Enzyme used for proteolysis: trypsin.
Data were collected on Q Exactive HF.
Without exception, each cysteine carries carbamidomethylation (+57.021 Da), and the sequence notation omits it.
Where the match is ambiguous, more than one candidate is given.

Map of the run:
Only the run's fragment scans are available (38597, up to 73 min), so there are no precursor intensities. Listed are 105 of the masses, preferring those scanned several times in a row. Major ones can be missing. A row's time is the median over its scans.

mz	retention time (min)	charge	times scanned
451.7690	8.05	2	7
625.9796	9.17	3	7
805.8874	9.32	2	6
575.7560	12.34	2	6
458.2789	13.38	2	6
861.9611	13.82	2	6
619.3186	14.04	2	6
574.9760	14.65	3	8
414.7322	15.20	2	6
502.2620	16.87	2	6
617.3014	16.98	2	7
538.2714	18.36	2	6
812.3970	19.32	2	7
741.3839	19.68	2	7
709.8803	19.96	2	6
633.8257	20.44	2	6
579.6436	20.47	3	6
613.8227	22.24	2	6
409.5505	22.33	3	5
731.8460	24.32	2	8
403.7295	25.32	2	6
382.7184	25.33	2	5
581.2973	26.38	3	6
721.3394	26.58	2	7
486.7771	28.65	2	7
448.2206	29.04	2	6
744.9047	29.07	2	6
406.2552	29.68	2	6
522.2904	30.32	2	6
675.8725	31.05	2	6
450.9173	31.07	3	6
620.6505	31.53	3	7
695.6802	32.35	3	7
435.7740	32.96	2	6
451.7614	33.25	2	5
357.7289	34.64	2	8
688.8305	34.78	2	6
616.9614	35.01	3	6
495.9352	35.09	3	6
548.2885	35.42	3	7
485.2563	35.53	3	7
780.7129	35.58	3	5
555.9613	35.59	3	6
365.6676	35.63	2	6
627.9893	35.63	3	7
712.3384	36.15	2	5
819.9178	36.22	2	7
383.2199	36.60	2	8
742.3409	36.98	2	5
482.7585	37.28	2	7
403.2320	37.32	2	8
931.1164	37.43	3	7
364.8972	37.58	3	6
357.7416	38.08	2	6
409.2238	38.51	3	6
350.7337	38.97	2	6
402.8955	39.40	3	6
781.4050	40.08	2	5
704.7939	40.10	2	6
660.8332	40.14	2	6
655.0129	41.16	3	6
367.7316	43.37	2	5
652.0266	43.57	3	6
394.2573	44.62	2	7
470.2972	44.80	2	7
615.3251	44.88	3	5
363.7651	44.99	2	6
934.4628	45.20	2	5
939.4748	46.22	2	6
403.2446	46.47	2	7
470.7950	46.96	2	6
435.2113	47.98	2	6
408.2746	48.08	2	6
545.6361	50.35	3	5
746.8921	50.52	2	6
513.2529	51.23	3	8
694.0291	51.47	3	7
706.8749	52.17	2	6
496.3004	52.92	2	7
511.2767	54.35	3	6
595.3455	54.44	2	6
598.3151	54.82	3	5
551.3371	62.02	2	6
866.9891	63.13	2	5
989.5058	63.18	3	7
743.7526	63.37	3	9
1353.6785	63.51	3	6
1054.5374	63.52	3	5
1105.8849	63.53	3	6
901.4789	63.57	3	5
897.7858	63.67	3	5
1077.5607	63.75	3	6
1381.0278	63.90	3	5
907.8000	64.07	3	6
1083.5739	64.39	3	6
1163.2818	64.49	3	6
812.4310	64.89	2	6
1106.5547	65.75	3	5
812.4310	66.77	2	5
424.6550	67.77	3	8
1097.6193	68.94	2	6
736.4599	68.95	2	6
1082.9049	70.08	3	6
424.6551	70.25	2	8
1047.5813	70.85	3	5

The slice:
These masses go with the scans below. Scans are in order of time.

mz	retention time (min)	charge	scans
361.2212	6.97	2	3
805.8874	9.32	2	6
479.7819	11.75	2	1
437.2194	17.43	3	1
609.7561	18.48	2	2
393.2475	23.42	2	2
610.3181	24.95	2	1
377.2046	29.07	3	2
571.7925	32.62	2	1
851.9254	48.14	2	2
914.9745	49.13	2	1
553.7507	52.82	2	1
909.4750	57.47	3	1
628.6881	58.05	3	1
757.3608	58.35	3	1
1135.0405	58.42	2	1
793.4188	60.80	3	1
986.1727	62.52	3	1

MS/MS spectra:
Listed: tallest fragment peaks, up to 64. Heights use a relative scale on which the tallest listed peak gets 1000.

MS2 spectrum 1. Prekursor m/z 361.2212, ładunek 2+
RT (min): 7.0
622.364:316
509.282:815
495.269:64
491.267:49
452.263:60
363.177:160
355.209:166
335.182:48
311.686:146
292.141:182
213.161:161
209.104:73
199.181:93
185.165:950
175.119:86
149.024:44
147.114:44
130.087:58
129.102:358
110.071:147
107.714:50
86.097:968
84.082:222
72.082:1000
Identified fragments:
147.114 → y1 +K
355.209 → y3 +HA
452.263 → y4 +P
509.282 → y5 +G
622.364 → y6 +L
311.686 → y6 2+
213.161 → b2 +VL
129.102 → y1-H2O
130.087 → y1-NH3
185.165 → a2
209.104 → internal HA
292.141 → internal GPH
363.177 → internal GPHA
72.082 → imm. V
84.082 → imm. K-NH3
86.097 → imm. L/I
110.071 → imm. H
Best match: VLGPHAK
Assignment confidence: almost certain, 98%

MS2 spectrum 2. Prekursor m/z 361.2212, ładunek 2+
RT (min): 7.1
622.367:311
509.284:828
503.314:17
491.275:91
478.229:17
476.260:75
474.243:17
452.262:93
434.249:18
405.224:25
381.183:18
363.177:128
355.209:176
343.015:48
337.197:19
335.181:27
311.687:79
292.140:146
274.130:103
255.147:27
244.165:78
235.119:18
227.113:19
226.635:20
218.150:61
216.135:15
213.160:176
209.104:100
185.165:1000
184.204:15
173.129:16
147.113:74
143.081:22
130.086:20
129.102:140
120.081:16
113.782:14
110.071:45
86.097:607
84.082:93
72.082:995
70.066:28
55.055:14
Same precursor as scan 1 and at about the same time. The peaks in common include that scan's b2, y1, y3, y4, y5, y6 and y6 2+.
Identified fragments:
147.113 → y1 +K
218.150 → y2 +A
355.209 → y3 +H
452.262 → y4 +P
226.635 → y4 2+
509.284 → y5 +G
255.147 → y5 2+
622.367 → y6 +L
311.687 → y6 2+
213.160 → b2 +VL
129.102 → y1-H2O
130.086 → y1-NH3
337.197 → y3-H2O
434.249 → y4-H2O
185.165 → a2
209.104 → internal HA
235.119 → internal PH
292.140 → internal GPH
363.177 → internal GPHA
405.224 → internal LGPH
70.066 → imm. P
72.082 → imm. V
84.082 → imm. K-NH3
86.097 → imm. L/I
110.071 → imm. H
Best match: VLGPHAK
Assignment confidence: almost certain, 99%

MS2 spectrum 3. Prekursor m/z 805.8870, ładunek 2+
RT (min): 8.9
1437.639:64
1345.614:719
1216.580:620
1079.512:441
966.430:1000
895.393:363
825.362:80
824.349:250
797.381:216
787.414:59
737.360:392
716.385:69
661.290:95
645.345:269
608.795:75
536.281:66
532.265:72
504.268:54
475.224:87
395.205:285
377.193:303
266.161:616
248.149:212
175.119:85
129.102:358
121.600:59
Identified fragments:
175.119 → y1 +R
475.224 → y4 +GNE
661.290 → y6 +GE
824.349 → y7 +Y
895.393 → y8 +A
966.430 → y9 +A
1079.512 → y10 +I
1216.580 → y11 +H
608.795 → y11 2+
1345.614 → y12 +E
737.360 → y13 2+ +K
266.161 → b2 +HK
395.205 → b3 +E
532.265 → b4 +H
645.345 → b5 +I
716.385 → b6 +A
787.414 → b7 +A
248.149 → b2-H2O
377.193 → b3-H2O
504.268 → a4
797.381 → p-NH3 2+
Best match: HKEHIAAYGEGNER
Assignment confidence: almost certain, 99%

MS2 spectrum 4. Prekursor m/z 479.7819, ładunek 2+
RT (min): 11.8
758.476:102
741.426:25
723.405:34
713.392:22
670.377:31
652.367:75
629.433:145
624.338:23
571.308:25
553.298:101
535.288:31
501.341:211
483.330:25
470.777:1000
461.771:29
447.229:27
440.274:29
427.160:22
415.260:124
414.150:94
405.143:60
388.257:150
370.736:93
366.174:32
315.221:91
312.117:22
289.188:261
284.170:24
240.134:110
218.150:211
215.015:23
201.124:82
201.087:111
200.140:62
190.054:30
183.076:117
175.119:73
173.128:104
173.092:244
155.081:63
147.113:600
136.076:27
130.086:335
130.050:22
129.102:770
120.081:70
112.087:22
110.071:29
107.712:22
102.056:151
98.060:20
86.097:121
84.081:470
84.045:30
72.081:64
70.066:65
Identified fragments:
147.113 → y1 +K
218.150 → y2 +A
289.188 → y3 +A
388.257 → y4 +V
501.341 → y5 +L
629.433 → y6 +K
315.221 → y6 2+
758.476 → y7 +E
415.260 → y8 2+ +A
201.087 → b2 +EA
571.308 → b5 +EKL
670.377 → b6 +V
129.102 → y1-H2O
130.086 → y1-NH3
200.140 → y2-H2O
201.124 → y2-NH3
370.736 → y7-H2O 2+
183.076 → b2-H2O
312.117 → b3-H2O
553.298 → b5-H2O
652.367 → b6-H2O
723.405 → b7-H2O
102.056 → a1
173.092 → a2
470.777 → p-H2O 2+
72.081 → imm. V
84.045 → imm. E-H2O
84.081 → imm. K-NH3
86.097 → imm. L/I
Best match: EAEKLVAAK
Assignment confidence: almost certain, 99%

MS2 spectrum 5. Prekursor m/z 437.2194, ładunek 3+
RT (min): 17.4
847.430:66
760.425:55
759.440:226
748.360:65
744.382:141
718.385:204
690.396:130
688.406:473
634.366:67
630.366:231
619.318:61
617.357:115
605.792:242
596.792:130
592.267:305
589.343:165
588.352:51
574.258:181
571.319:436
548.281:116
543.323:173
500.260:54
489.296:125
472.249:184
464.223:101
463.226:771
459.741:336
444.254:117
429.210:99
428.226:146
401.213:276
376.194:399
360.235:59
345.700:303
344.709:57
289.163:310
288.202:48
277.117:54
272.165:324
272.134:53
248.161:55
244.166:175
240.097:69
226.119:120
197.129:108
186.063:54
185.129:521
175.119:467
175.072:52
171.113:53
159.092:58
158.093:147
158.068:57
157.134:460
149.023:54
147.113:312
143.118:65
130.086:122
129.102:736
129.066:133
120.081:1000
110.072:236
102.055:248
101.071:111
Identified fragments:
175.119 → y1 +R
289.163 → y3 +GG
376.194 → y4 +S
463.226 → y5 +S
592.267 → y6 +E
605.792 → y11 2+
472.249 → b4
571.319 → b5 +V
718.385 → b6 +F
847.430 → b7 +E
158.093 → y1-NH3
272.134 → y3-NH3
574.258 → y6-H2O
596.792 → y11-H2O 2+
444.254 → a4
543.323 → a5
690.396 → a6
102.055 → imm. E
120.081 → imm. F
Best match: VSREVFESSGGR
Assignment confidence: almost certain, 99%

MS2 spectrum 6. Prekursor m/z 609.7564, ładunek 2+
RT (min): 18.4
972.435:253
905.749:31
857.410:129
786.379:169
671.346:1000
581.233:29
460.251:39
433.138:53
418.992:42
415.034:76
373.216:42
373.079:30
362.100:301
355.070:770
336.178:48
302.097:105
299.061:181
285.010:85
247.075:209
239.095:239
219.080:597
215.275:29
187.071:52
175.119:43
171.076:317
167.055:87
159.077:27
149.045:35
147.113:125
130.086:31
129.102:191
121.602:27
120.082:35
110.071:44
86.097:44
Identified fragments:
175.119 → y1 +R
373.216 → y3 +PT
460.251 → y4 +S
671.346 → y6 +PN
336.178 → y6 2+
786.379 → y7 +D
857.410 → y8 +A
972.435 → y9 +D
247.075 → b2 +DM
362.100 → b3 +D
433.138 → b4 +A
219.080 → a2
159.077 → internal DA-CO
187.071 → internal DA
302.097 → internal DAD
Best match: DMDADPNSPTR
Assignment confidence: almost certain, 99%

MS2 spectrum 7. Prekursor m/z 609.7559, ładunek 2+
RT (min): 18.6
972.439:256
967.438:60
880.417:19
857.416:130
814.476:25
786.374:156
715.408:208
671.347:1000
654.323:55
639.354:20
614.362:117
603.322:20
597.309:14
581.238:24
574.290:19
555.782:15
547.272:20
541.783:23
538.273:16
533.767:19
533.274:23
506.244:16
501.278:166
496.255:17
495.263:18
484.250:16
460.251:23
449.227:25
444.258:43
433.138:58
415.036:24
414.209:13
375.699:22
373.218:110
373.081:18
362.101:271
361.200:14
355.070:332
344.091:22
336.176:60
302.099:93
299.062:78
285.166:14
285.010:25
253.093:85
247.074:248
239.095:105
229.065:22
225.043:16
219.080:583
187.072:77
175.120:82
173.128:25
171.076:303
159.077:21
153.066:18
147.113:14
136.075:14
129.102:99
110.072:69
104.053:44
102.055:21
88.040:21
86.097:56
Same precursor as scan 6 and at about the same time. The peaks in common include scan 6's y1, y3, y4, y6, y6 2+, y7, y8 and y9.
Identified fragments:
175.120 → y1 +R
373.218 → y3 +PT
460.251 → y4 +S
574.290 → y5 +N
671.347 → y6 +P
336.176 → y6 2+
786.374 → y7 +D
857.416 → y8 +A
972.439 → y9 +D
247.074 → b2 +DM
362.101 → b3 +D
433.138 → b4 +A
654.323 → y6-NH3
229.065 → b2-H2O
344.091 → b3-H2O
88.040 → a1
219.080 → a2
159.077 → internal DA-CO
187.072 → internal DA
302.099 → internal DAD
104.053 → imm. M
Best match: DMDADPNSPTR
Assignment confidence: almost certain, 99%

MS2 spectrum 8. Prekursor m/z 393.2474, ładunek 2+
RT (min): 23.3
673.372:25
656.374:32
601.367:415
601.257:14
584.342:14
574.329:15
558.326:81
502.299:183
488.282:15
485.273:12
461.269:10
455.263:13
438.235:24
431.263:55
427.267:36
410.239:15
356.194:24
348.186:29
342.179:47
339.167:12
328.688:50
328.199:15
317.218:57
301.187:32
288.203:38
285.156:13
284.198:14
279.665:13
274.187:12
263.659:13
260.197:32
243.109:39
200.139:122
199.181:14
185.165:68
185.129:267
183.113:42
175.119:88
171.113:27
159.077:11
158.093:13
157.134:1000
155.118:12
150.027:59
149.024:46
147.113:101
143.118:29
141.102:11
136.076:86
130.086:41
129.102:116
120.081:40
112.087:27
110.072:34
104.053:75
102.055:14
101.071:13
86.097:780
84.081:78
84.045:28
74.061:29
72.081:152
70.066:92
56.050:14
Identified fragments:
147.113 → y1 +K
260.197 → y2 +L
317.218 → y3 +G
431.263 → y4 +N
502.299 → y5 +A
601.367 → y6 +V
301.187 → y6 2+
185.129 → b2 +AI
284.198 → b3 +V
129.102 → y1-H2O
130.086 → y1-NH3
485.273 → y5-NH3
584.342 → y6-NH3
157.134 → a2
143.118 → internal VA-CO
171.113 → internal VA
243.109 → internal ANG
285.156 → internal VAN
342.179 → internal VANG
356.194 → internal ANGL
72.081 → imm. V
84.081 → imm. K-NH3
86.097 → imm. L/I
Best match: AIVANGLK
Assignment confidence: highly likely, 90%

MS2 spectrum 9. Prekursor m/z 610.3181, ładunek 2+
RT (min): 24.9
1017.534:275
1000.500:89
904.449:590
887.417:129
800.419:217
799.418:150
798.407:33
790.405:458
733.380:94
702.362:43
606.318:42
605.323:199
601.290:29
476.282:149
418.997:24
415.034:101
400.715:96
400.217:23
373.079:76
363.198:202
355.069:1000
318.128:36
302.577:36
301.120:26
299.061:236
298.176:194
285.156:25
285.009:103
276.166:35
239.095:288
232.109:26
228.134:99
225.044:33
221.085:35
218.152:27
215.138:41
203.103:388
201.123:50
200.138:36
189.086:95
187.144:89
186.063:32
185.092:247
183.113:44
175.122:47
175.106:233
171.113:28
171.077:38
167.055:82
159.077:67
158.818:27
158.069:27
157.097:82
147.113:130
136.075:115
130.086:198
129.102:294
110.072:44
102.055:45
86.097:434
Identified fragments:
175.122 → y1 +R
276.166 → y2 +T
363.198 → y3 +S
476.282 → y4 +I
605.323 → y5 +E
733.380 → y6 +Q
790.405 → y7 +G
904.449 → y8 +N
1017.534 → y9 +L
203.103 → b2 +TT
887.417 → y8-NH3
1000.500 → y9-NH3
185.092 → b2-H2O
298.176 → b3-H2O
175.106 → a2
171.077 → internal ST-H2O
183.113 → internal IS-H2O
187.144 → internal TL-CO
189.086 → internal ST
200.138 → internal LN-CO
201.123 → internal IS
215.138 → internal TL
228.134 → internal LN
285.156 → internal LNG
86.097 → imm. L/I
102.055 → imm. E
Best match: TTLNGQEISTR
Assignment confidence: almost certain, 99%

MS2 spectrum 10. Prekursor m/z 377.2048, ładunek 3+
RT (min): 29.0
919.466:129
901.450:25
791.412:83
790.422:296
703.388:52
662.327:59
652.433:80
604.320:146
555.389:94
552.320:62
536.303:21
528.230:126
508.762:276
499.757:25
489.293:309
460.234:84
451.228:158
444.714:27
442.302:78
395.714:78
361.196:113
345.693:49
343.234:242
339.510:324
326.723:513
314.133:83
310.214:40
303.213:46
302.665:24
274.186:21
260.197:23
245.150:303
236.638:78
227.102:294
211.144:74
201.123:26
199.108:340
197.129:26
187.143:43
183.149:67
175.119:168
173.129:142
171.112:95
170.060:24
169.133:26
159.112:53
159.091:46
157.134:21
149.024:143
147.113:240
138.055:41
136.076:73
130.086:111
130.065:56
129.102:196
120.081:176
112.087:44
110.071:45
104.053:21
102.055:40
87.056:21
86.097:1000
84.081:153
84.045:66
Identified fragments:
147.113 → y1 +K
303.213 → y2 +R
489.293 → y3 +W
245.150 → y3 2+
604.320 → y4 +D
302.665 → y4 2+
703.388 → y5 +V
790.422 → y6 +S
395.714 → y6 2+
919.466 → y7 +E
460.234 → y7 2+
508.762 → y8 2+ +P
339.510 → y8 3+
211.144 → b2 +LP
129.102 → y1-H2O
130.086 → y1-NH3
236.638 → y3-NH3 2+
901.450 → y7-H2O
451.228 → y7-H2O 2+
499.757 → y8-H2O 2+
183.149 → a2
199.108 → internal PE-CO
227.102 → internal PE
314.133 → internal PES
528.230 → internal PESVD
84.045 → imm. E-H2O
84.081 → imm. K-NH3
86.097 → imm. L/I
102.055 → imm. E
112.087 → imm. R-NH3
159.091 → imm. W
Best match: LPESVDWRK
Assignment confidence: almost certain, 99%

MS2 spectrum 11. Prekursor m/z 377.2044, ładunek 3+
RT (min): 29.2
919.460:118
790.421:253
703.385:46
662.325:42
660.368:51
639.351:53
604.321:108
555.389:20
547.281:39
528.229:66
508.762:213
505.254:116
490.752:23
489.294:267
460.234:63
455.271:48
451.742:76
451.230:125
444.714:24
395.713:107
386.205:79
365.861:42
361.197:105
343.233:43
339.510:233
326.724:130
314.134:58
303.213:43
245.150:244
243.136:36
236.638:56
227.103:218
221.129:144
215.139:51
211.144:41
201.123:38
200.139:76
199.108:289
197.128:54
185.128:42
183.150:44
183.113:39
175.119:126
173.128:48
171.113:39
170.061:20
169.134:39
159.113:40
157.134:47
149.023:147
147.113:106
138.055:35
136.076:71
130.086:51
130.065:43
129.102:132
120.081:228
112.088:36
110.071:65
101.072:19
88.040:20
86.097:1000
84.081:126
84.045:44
The same precursor as scan 10 and at about the same time. The peaks in common include scan 10's y4, y5, y6, y6 2+, y7, y7 2+, y8 2+ and y8 3+.
Identified fragments:
147.113 → y1 +K
303.213 → y2 +R
489.294 → y3 +W
245.150 → y3 2+
604.321 → y4 +D
703.385 → y5 +V
790.421 → y6 +S
395.713 → y6 2+
919.460 → y7 +E
460.234 → y7 2+
508.762 → y8 2+ +P
339.510 → y8 3+
211.144 → b2 +LP
129.102 → y1-H2O
130.086 → y1-NH3
236.638 → y3-NH3 2+
451.230 → y7-H2O 2+
183.150 → a2
199.108 → internal PE-CO
227.103 → internal PE
314.134 → internal PES
528.229 → internal PESVD
84.045 → imm. E-H2O
84.081 → imm. K-NH3
86.097 → imm. L/I
88.040 → imm. D
112.088 → imm. R-NH3
Best match: LPESVDWRK
Assignment confidence: almost certain, 99%

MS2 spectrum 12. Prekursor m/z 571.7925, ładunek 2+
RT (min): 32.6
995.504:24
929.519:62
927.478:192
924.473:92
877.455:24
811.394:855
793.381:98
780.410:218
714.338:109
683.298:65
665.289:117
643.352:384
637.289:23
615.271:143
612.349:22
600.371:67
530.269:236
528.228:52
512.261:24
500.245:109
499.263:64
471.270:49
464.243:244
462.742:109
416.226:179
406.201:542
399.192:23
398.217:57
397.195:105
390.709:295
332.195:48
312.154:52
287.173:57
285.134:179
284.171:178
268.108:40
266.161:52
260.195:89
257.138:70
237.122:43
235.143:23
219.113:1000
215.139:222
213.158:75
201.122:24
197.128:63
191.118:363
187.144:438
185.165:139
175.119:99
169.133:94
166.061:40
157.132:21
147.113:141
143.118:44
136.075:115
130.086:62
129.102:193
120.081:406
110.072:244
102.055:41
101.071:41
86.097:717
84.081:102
Identified fragments:
147.113 → y1 +K
284.171 → y2 +H
500.245 → y4 +SE
615.271 → y5 +D
714.338 → y6 +V
811.394 → y7 +P
406.201 → y7 2+
924.473 → y8 +L
462.742 → y8 2+
995.504 → y9 +A
219.113 → b2 +FA
332.195 → b3 +L
129.102 → y1-H2O
130.086 → y1-NH3
266.161 → y2-H2O
793.381 → y7-H2O
397.195 → y7-H2O 2+
191.118 → a2
169.133 → internal PV-CO
197.128 → internal PV
312.154 → internal PVD
528.228 → internal PVDSE
665.289 → internal PVDSEH
84.081 → imm. K-NH3
86.097 → imm. L/I
102.055 → imm. E
110.072 → imm. H
120.081 → imm. F
Best match: FALPVDSEHK
Assignment confidence: highly likely, 90%

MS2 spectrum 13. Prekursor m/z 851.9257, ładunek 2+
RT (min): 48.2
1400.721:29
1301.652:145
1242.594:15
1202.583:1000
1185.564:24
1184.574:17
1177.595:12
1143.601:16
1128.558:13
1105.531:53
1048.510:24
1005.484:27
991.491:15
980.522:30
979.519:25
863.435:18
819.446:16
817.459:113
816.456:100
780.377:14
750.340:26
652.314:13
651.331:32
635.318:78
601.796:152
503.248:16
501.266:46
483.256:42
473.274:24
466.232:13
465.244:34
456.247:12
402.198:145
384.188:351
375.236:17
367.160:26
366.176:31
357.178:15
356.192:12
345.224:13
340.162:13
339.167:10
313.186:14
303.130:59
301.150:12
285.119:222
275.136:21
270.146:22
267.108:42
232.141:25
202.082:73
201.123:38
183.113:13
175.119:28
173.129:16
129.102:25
Identified fragments:
175.119 → y1 +R
375.236 → y3 +IS
635.318 → y5 +ME
750.340 → y6 +D
863.435 → y7 +I
991.491 → y9 +GA
1048.510 → y10 +G
1105.531 → y11 +G
1202.583 → y12 +P
601.796 → y12 2+
1301.652 → y13 +V
651.331 → y13 2+
1400.721 → y14 +V
202.082 → b2 +NS
303.130 → b3 +T
402.198 → b4 +V
501.266 → b5 +V
1184.574 → y12-H2O
1185.564 → y12-NH3
285.119 → b3-H2O
384.188 → b4-H2O
483.256 → b5-H2O
275.136 → a3
473.274 → a5
173.129 → internal TV-CO
183.113 → internal TV-H2O
201.123 → internal TV
340.162 → internal PGGGA
357.178 → internal GAID
Best match: NSTVVPGGGAIDMEISR
Assignment confidence: almost certain, 99%

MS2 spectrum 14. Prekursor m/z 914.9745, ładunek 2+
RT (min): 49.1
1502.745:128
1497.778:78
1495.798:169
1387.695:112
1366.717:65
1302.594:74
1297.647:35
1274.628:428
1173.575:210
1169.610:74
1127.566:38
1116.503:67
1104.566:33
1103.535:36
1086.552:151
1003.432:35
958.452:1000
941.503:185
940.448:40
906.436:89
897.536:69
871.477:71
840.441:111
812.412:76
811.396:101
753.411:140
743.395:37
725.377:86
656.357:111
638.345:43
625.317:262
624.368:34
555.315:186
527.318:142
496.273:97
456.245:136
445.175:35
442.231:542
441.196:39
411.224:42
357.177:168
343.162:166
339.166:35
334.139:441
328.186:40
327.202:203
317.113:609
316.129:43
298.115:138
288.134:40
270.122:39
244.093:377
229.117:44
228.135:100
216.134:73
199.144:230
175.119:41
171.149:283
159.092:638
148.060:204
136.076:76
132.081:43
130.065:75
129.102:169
Identified fragments:
148.060 → y1 +E
334.139 → y2 +W
958.452 → y8
1086.552 → y9 +K
1173.575 → y10 +S
1274.628 → y11 +T
1387.695 → y12 +I
1502.745 → y13 +D
199.144 → b2 +VV
327.202 → b3 +Q
442.231 → b4 +D
555.315 → b5 +I
656.357 → b6 +T
743.395 → b7 +S
871.477 → b8 +K
1495.798 → b14
316.129 → y2-H2O
445.175 → y3-H2O
940.448 → y8-H2O
638.345 → b6-H2O
725.377 → b7-H2O
171.149 → a2
527.318 → a5
216.134 → internal SK
228.135 → internal VQ
229.117 → internal DI
244.093 → internal QD
343.162 → internal VQD
357.177 → internal QDI
456.245 → internal VQDI
496.273 → internal PPSTI
625.317 → internal PPSTIE
159.092 → imm. W
Best match: VVQDITSKPPSTIEWE
Assignment confidence: almost certain, 99%

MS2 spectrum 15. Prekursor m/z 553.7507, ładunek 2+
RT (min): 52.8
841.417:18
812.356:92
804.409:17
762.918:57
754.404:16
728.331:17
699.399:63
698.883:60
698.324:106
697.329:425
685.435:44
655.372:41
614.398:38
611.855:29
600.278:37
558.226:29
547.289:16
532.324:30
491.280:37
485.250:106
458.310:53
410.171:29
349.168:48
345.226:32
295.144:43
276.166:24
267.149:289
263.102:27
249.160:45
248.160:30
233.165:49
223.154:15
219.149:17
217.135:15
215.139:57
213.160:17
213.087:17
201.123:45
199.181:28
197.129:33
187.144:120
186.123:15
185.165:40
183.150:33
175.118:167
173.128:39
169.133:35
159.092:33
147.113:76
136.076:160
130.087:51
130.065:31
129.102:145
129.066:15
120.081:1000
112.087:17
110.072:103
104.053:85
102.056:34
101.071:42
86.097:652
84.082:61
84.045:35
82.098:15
Identified fragments:
175.118 → y1 +R
485.250 → y3 +FY
600.278 → y4 +D
697.329 → y5 +P
349.168 → y5 2+
812.356 → y6 +D
295.144 → b2 +FF
410.171 → b3 +D
267.149 → a2
213.087 → internal DP
263.102 → internal FD
112.087 → imm. R-NH3
120.081 → imm. F
136.076 → imm. Y
Best match: FFDPDFYR
Assignment confidence: almost certain, 98%

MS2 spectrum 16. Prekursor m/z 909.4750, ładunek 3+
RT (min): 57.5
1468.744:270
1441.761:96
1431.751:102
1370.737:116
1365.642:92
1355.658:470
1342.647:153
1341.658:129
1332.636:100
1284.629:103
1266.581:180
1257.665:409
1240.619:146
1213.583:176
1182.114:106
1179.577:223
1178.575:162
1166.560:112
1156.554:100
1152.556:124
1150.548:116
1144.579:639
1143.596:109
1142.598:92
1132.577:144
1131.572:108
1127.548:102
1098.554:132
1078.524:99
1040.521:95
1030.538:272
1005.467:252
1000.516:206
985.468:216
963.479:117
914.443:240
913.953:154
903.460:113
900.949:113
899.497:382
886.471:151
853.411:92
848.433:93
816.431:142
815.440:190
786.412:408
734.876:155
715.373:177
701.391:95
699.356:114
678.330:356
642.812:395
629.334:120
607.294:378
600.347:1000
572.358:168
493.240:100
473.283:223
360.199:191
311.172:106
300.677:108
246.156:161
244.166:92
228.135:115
Identified fragments:
246.156 → y2 +AR
600.347 → y5 +PKE
300.677 → y5 2+
715.373 → y6 +D
786.412 → y7 +A
899.497 → y8 +L
1030.538 → y9 +M
1144.579 → y10 +N
1257.665 → y11 +I
629.334 → y11 2+
1370.737 → y12 +I
914.443 → b8
985.468 → b9 +A
493.240 → b9 2+
1098.554 → b10 +I
1213.583 → b11 +D
607.294 → b11 2+
1284.629 → b12 +A
642.812 → b12 2+
1355.658 → b13 +A
678.330 → b13 2+
1468.744 → b14 +I
734.876 → b14 2+
848.433 → b16 2+ +IN
913.953 → b17 2+ +M
1240.619 → b23 2+
1127.548 → y10-NH3
903.460 → p-NH3 3+
228.135 → internal IN
Best match: ASRLENQDAIDAAIINMLADPKEAR picked at isotope +1
Assignment confidence: almost certain, 99%

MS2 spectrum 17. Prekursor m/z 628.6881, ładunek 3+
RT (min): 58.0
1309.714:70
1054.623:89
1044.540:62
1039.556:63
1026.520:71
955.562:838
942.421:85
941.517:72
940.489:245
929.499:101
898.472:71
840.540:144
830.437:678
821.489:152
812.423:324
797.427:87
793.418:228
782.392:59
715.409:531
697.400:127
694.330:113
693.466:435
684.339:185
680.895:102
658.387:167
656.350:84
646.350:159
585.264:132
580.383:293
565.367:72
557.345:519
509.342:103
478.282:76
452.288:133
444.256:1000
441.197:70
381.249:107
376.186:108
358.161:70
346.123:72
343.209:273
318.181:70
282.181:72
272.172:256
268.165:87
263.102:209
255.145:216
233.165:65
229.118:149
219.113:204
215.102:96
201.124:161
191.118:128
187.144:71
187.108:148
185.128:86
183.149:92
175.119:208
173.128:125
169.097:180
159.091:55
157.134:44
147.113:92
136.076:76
Identified fragments:
175.119 → y1 +R
272.172 → y2 +P
343.209 → y3 +A
444.256 → y4 +T
557.345 → y5 +L
658.387 → y6 +T
715.409 → y7 +G
830.437 → y8 +D
929.499 → y9 +V
1044.540 → y10 +D
509.342 → b5
580.383 → b6 +A
693.466 → b7 +L
840.540 → b8 +F
955.562 → b9 +D
478.282 → b9 2+
1054.623 → b10 +V
255.145 → y2-NH3
697.400 → y7-H2O
812.423 → y8-H2O
1026.520 → y10-H2O
282.181 → b6-NH3 2+
1309.714 → b13-H2O
157.134 → internal IA-CO
169.097 → internal AP
185.128 → internal IA
187.108 → internal DV-CO
215.102 → internal DV
263.102 → internal FD
268.165 → internal PGL
376.186 → internal LFD
381.249 → internal PGLI
452.288 → internal PGLIA
565.367 → internal PGLIAL
Best match: KPGLIALFDVDGTLTAPR
Assignment confidence: highly likely, 90%

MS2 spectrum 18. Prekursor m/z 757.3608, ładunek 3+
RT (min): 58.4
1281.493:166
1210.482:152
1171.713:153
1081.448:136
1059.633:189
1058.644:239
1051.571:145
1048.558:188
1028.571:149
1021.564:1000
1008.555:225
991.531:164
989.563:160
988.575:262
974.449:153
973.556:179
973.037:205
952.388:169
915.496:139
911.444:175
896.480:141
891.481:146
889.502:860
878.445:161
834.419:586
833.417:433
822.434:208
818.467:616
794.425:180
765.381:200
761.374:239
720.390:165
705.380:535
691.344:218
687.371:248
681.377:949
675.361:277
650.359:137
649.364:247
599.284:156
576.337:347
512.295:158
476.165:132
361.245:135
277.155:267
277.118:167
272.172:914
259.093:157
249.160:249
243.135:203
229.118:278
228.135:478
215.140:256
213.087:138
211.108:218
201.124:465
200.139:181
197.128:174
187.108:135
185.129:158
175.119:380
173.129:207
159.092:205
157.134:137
Identified fragments:
361.245 → y3 +TIK
576.337 → y5 +SQ
705.380 → y6 +E
818.467 → y7 +L
889.502 → y8 +A
988.575 → y9 +V
476.165 → b5
952.388 → b9
1081.448 → b10 +E
1210.482 → b11 +E
687.371 → y6-H2O
Best match: SSDGETFEVEEAVALESQTIK picked at isotope +1
Assignment confidence: almost certain, 99%

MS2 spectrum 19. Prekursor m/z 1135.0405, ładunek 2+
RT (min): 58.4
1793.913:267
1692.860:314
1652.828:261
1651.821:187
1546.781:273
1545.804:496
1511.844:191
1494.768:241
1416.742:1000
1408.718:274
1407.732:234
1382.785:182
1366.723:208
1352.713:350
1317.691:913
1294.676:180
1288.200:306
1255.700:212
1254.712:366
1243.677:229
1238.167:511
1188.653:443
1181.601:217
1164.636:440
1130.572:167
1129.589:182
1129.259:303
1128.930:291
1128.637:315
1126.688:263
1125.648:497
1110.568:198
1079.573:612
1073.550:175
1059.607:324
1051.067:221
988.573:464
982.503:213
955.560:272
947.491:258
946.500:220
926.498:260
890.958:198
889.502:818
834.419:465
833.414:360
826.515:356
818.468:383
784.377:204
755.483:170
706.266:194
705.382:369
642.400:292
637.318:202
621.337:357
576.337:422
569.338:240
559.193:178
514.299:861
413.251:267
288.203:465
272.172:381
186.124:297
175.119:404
Identified fragments:
576.337 → y5
705.382 → y6 +E
818.468 → y7 +L
889.502 → y8 +A
988.573 → y9 +V
1059.607 → y10 +A
1188.653 → y11 +E
1317.691 → y12 +E
1416.742 → y13 +V
1545.804 → y14 +E
1692.860 → y15 +F
1793.913 → y16 +T
559.193 → b6-H2O
706.266 → b7-H2O
Best match: SSDGETFEVEEAVALESQTIK
Assignment confidence: almost certain, 99%

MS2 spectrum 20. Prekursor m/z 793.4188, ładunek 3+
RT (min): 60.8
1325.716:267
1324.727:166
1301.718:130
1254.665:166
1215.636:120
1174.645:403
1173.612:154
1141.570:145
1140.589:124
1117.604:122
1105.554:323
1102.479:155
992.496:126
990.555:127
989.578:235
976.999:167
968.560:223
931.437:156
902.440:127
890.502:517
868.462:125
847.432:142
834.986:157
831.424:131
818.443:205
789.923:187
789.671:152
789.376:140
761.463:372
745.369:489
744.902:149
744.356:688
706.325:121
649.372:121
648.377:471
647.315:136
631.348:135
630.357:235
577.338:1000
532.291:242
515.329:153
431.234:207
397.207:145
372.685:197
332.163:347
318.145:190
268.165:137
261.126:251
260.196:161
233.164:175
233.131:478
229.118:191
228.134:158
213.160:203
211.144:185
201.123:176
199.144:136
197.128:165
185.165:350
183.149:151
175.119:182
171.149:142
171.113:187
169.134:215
Identified fragments:
260.196 → y2 +LK
577.338 → y5 +PGY
648.377 → y6 +A
761.463 → y7 +L
890.502 → y8 +E
989.578 → y9 +V
1117.604 → y11 +GA
1174.645 → y12 +G
171.113 → b2 +VA
228.134 → b3 +G
1105.554 → b11
631.348 → y6-NH3
902.440 → b9-H2O
318.145 → internal PGY
Best match: VAGFIAETMQGVGGAVELAPGYLK
Assignment confidence: highly likely, 90%

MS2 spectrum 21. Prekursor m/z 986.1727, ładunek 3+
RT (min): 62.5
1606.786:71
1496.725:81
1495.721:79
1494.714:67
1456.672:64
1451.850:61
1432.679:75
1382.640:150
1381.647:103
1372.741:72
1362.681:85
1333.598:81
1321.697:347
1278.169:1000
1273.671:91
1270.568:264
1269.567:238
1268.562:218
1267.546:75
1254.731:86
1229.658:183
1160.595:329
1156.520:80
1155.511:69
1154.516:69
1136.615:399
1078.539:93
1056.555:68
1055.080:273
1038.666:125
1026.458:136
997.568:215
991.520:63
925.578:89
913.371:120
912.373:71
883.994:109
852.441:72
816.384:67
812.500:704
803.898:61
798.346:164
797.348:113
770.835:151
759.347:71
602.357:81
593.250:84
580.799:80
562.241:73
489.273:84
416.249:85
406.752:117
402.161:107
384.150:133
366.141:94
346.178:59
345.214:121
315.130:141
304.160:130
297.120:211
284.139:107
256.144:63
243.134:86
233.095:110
Identified fragments:
489.273 → y5
602.357 → y6 +I
812.500 → y8 +PL
406.752 → y8 2+
925.578 → y9 +L
1038.666 → y10 +L
1254.731 → y12 +TD
883.994 → y16 2+
997.568 → y18 2+ +NL
1055.080 → y19 2+ +D
1136.615 → y20 2+ +Y
1229.658 → y21 2+ +W
1278.169 → y22 2+ +P
1321.697 → y23 2+ +S
315.130 → b3 +EGQ
402.161 → b4 +S
297.120 → b3-H2O
384.150 → b4-H2O
256.144 → internal PW-CO
284.139 → internal PW
Best match: EGQSPWYDNLCRPVTDLLPLIASGVR
Assignment confidence: almost certain, 99%

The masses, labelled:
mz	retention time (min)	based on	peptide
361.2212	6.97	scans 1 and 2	VLGPHAK
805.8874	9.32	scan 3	HKEHIAAYGEGNER
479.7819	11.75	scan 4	EAEKLVAAK
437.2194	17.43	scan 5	VSREVFESSGGR
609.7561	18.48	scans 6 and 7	DMDADPNSPTR
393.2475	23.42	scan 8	AIVANGLK
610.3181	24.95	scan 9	TTLNGQEISTR
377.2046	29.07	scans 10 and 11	LPESVDWRK
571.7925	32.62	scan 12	FALPVDSEHK
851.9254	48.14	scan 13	NSTVVPGGGAIDMEISR
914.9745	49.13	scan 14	VVQDITSKPPSTIEWE
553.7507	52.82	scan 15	FFDPDFYR
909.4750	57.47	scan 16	ASRLENQDAIDAAIINMLADPKEAR picked at isotope +1
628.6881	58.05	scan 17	KPGLIALFDVDGTLTAPR
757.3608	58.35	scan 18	SSDGETFEVEEAVALESQTIK picked at isotope +1
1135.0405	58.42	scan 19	SSDGETFEVEEAVALESQTIK
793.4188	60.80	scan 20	VAGFIAETMQGVGGAVELAPGYLK
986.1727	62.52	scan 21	EGQSPWYDNLCRPVTDLLPLIASGVR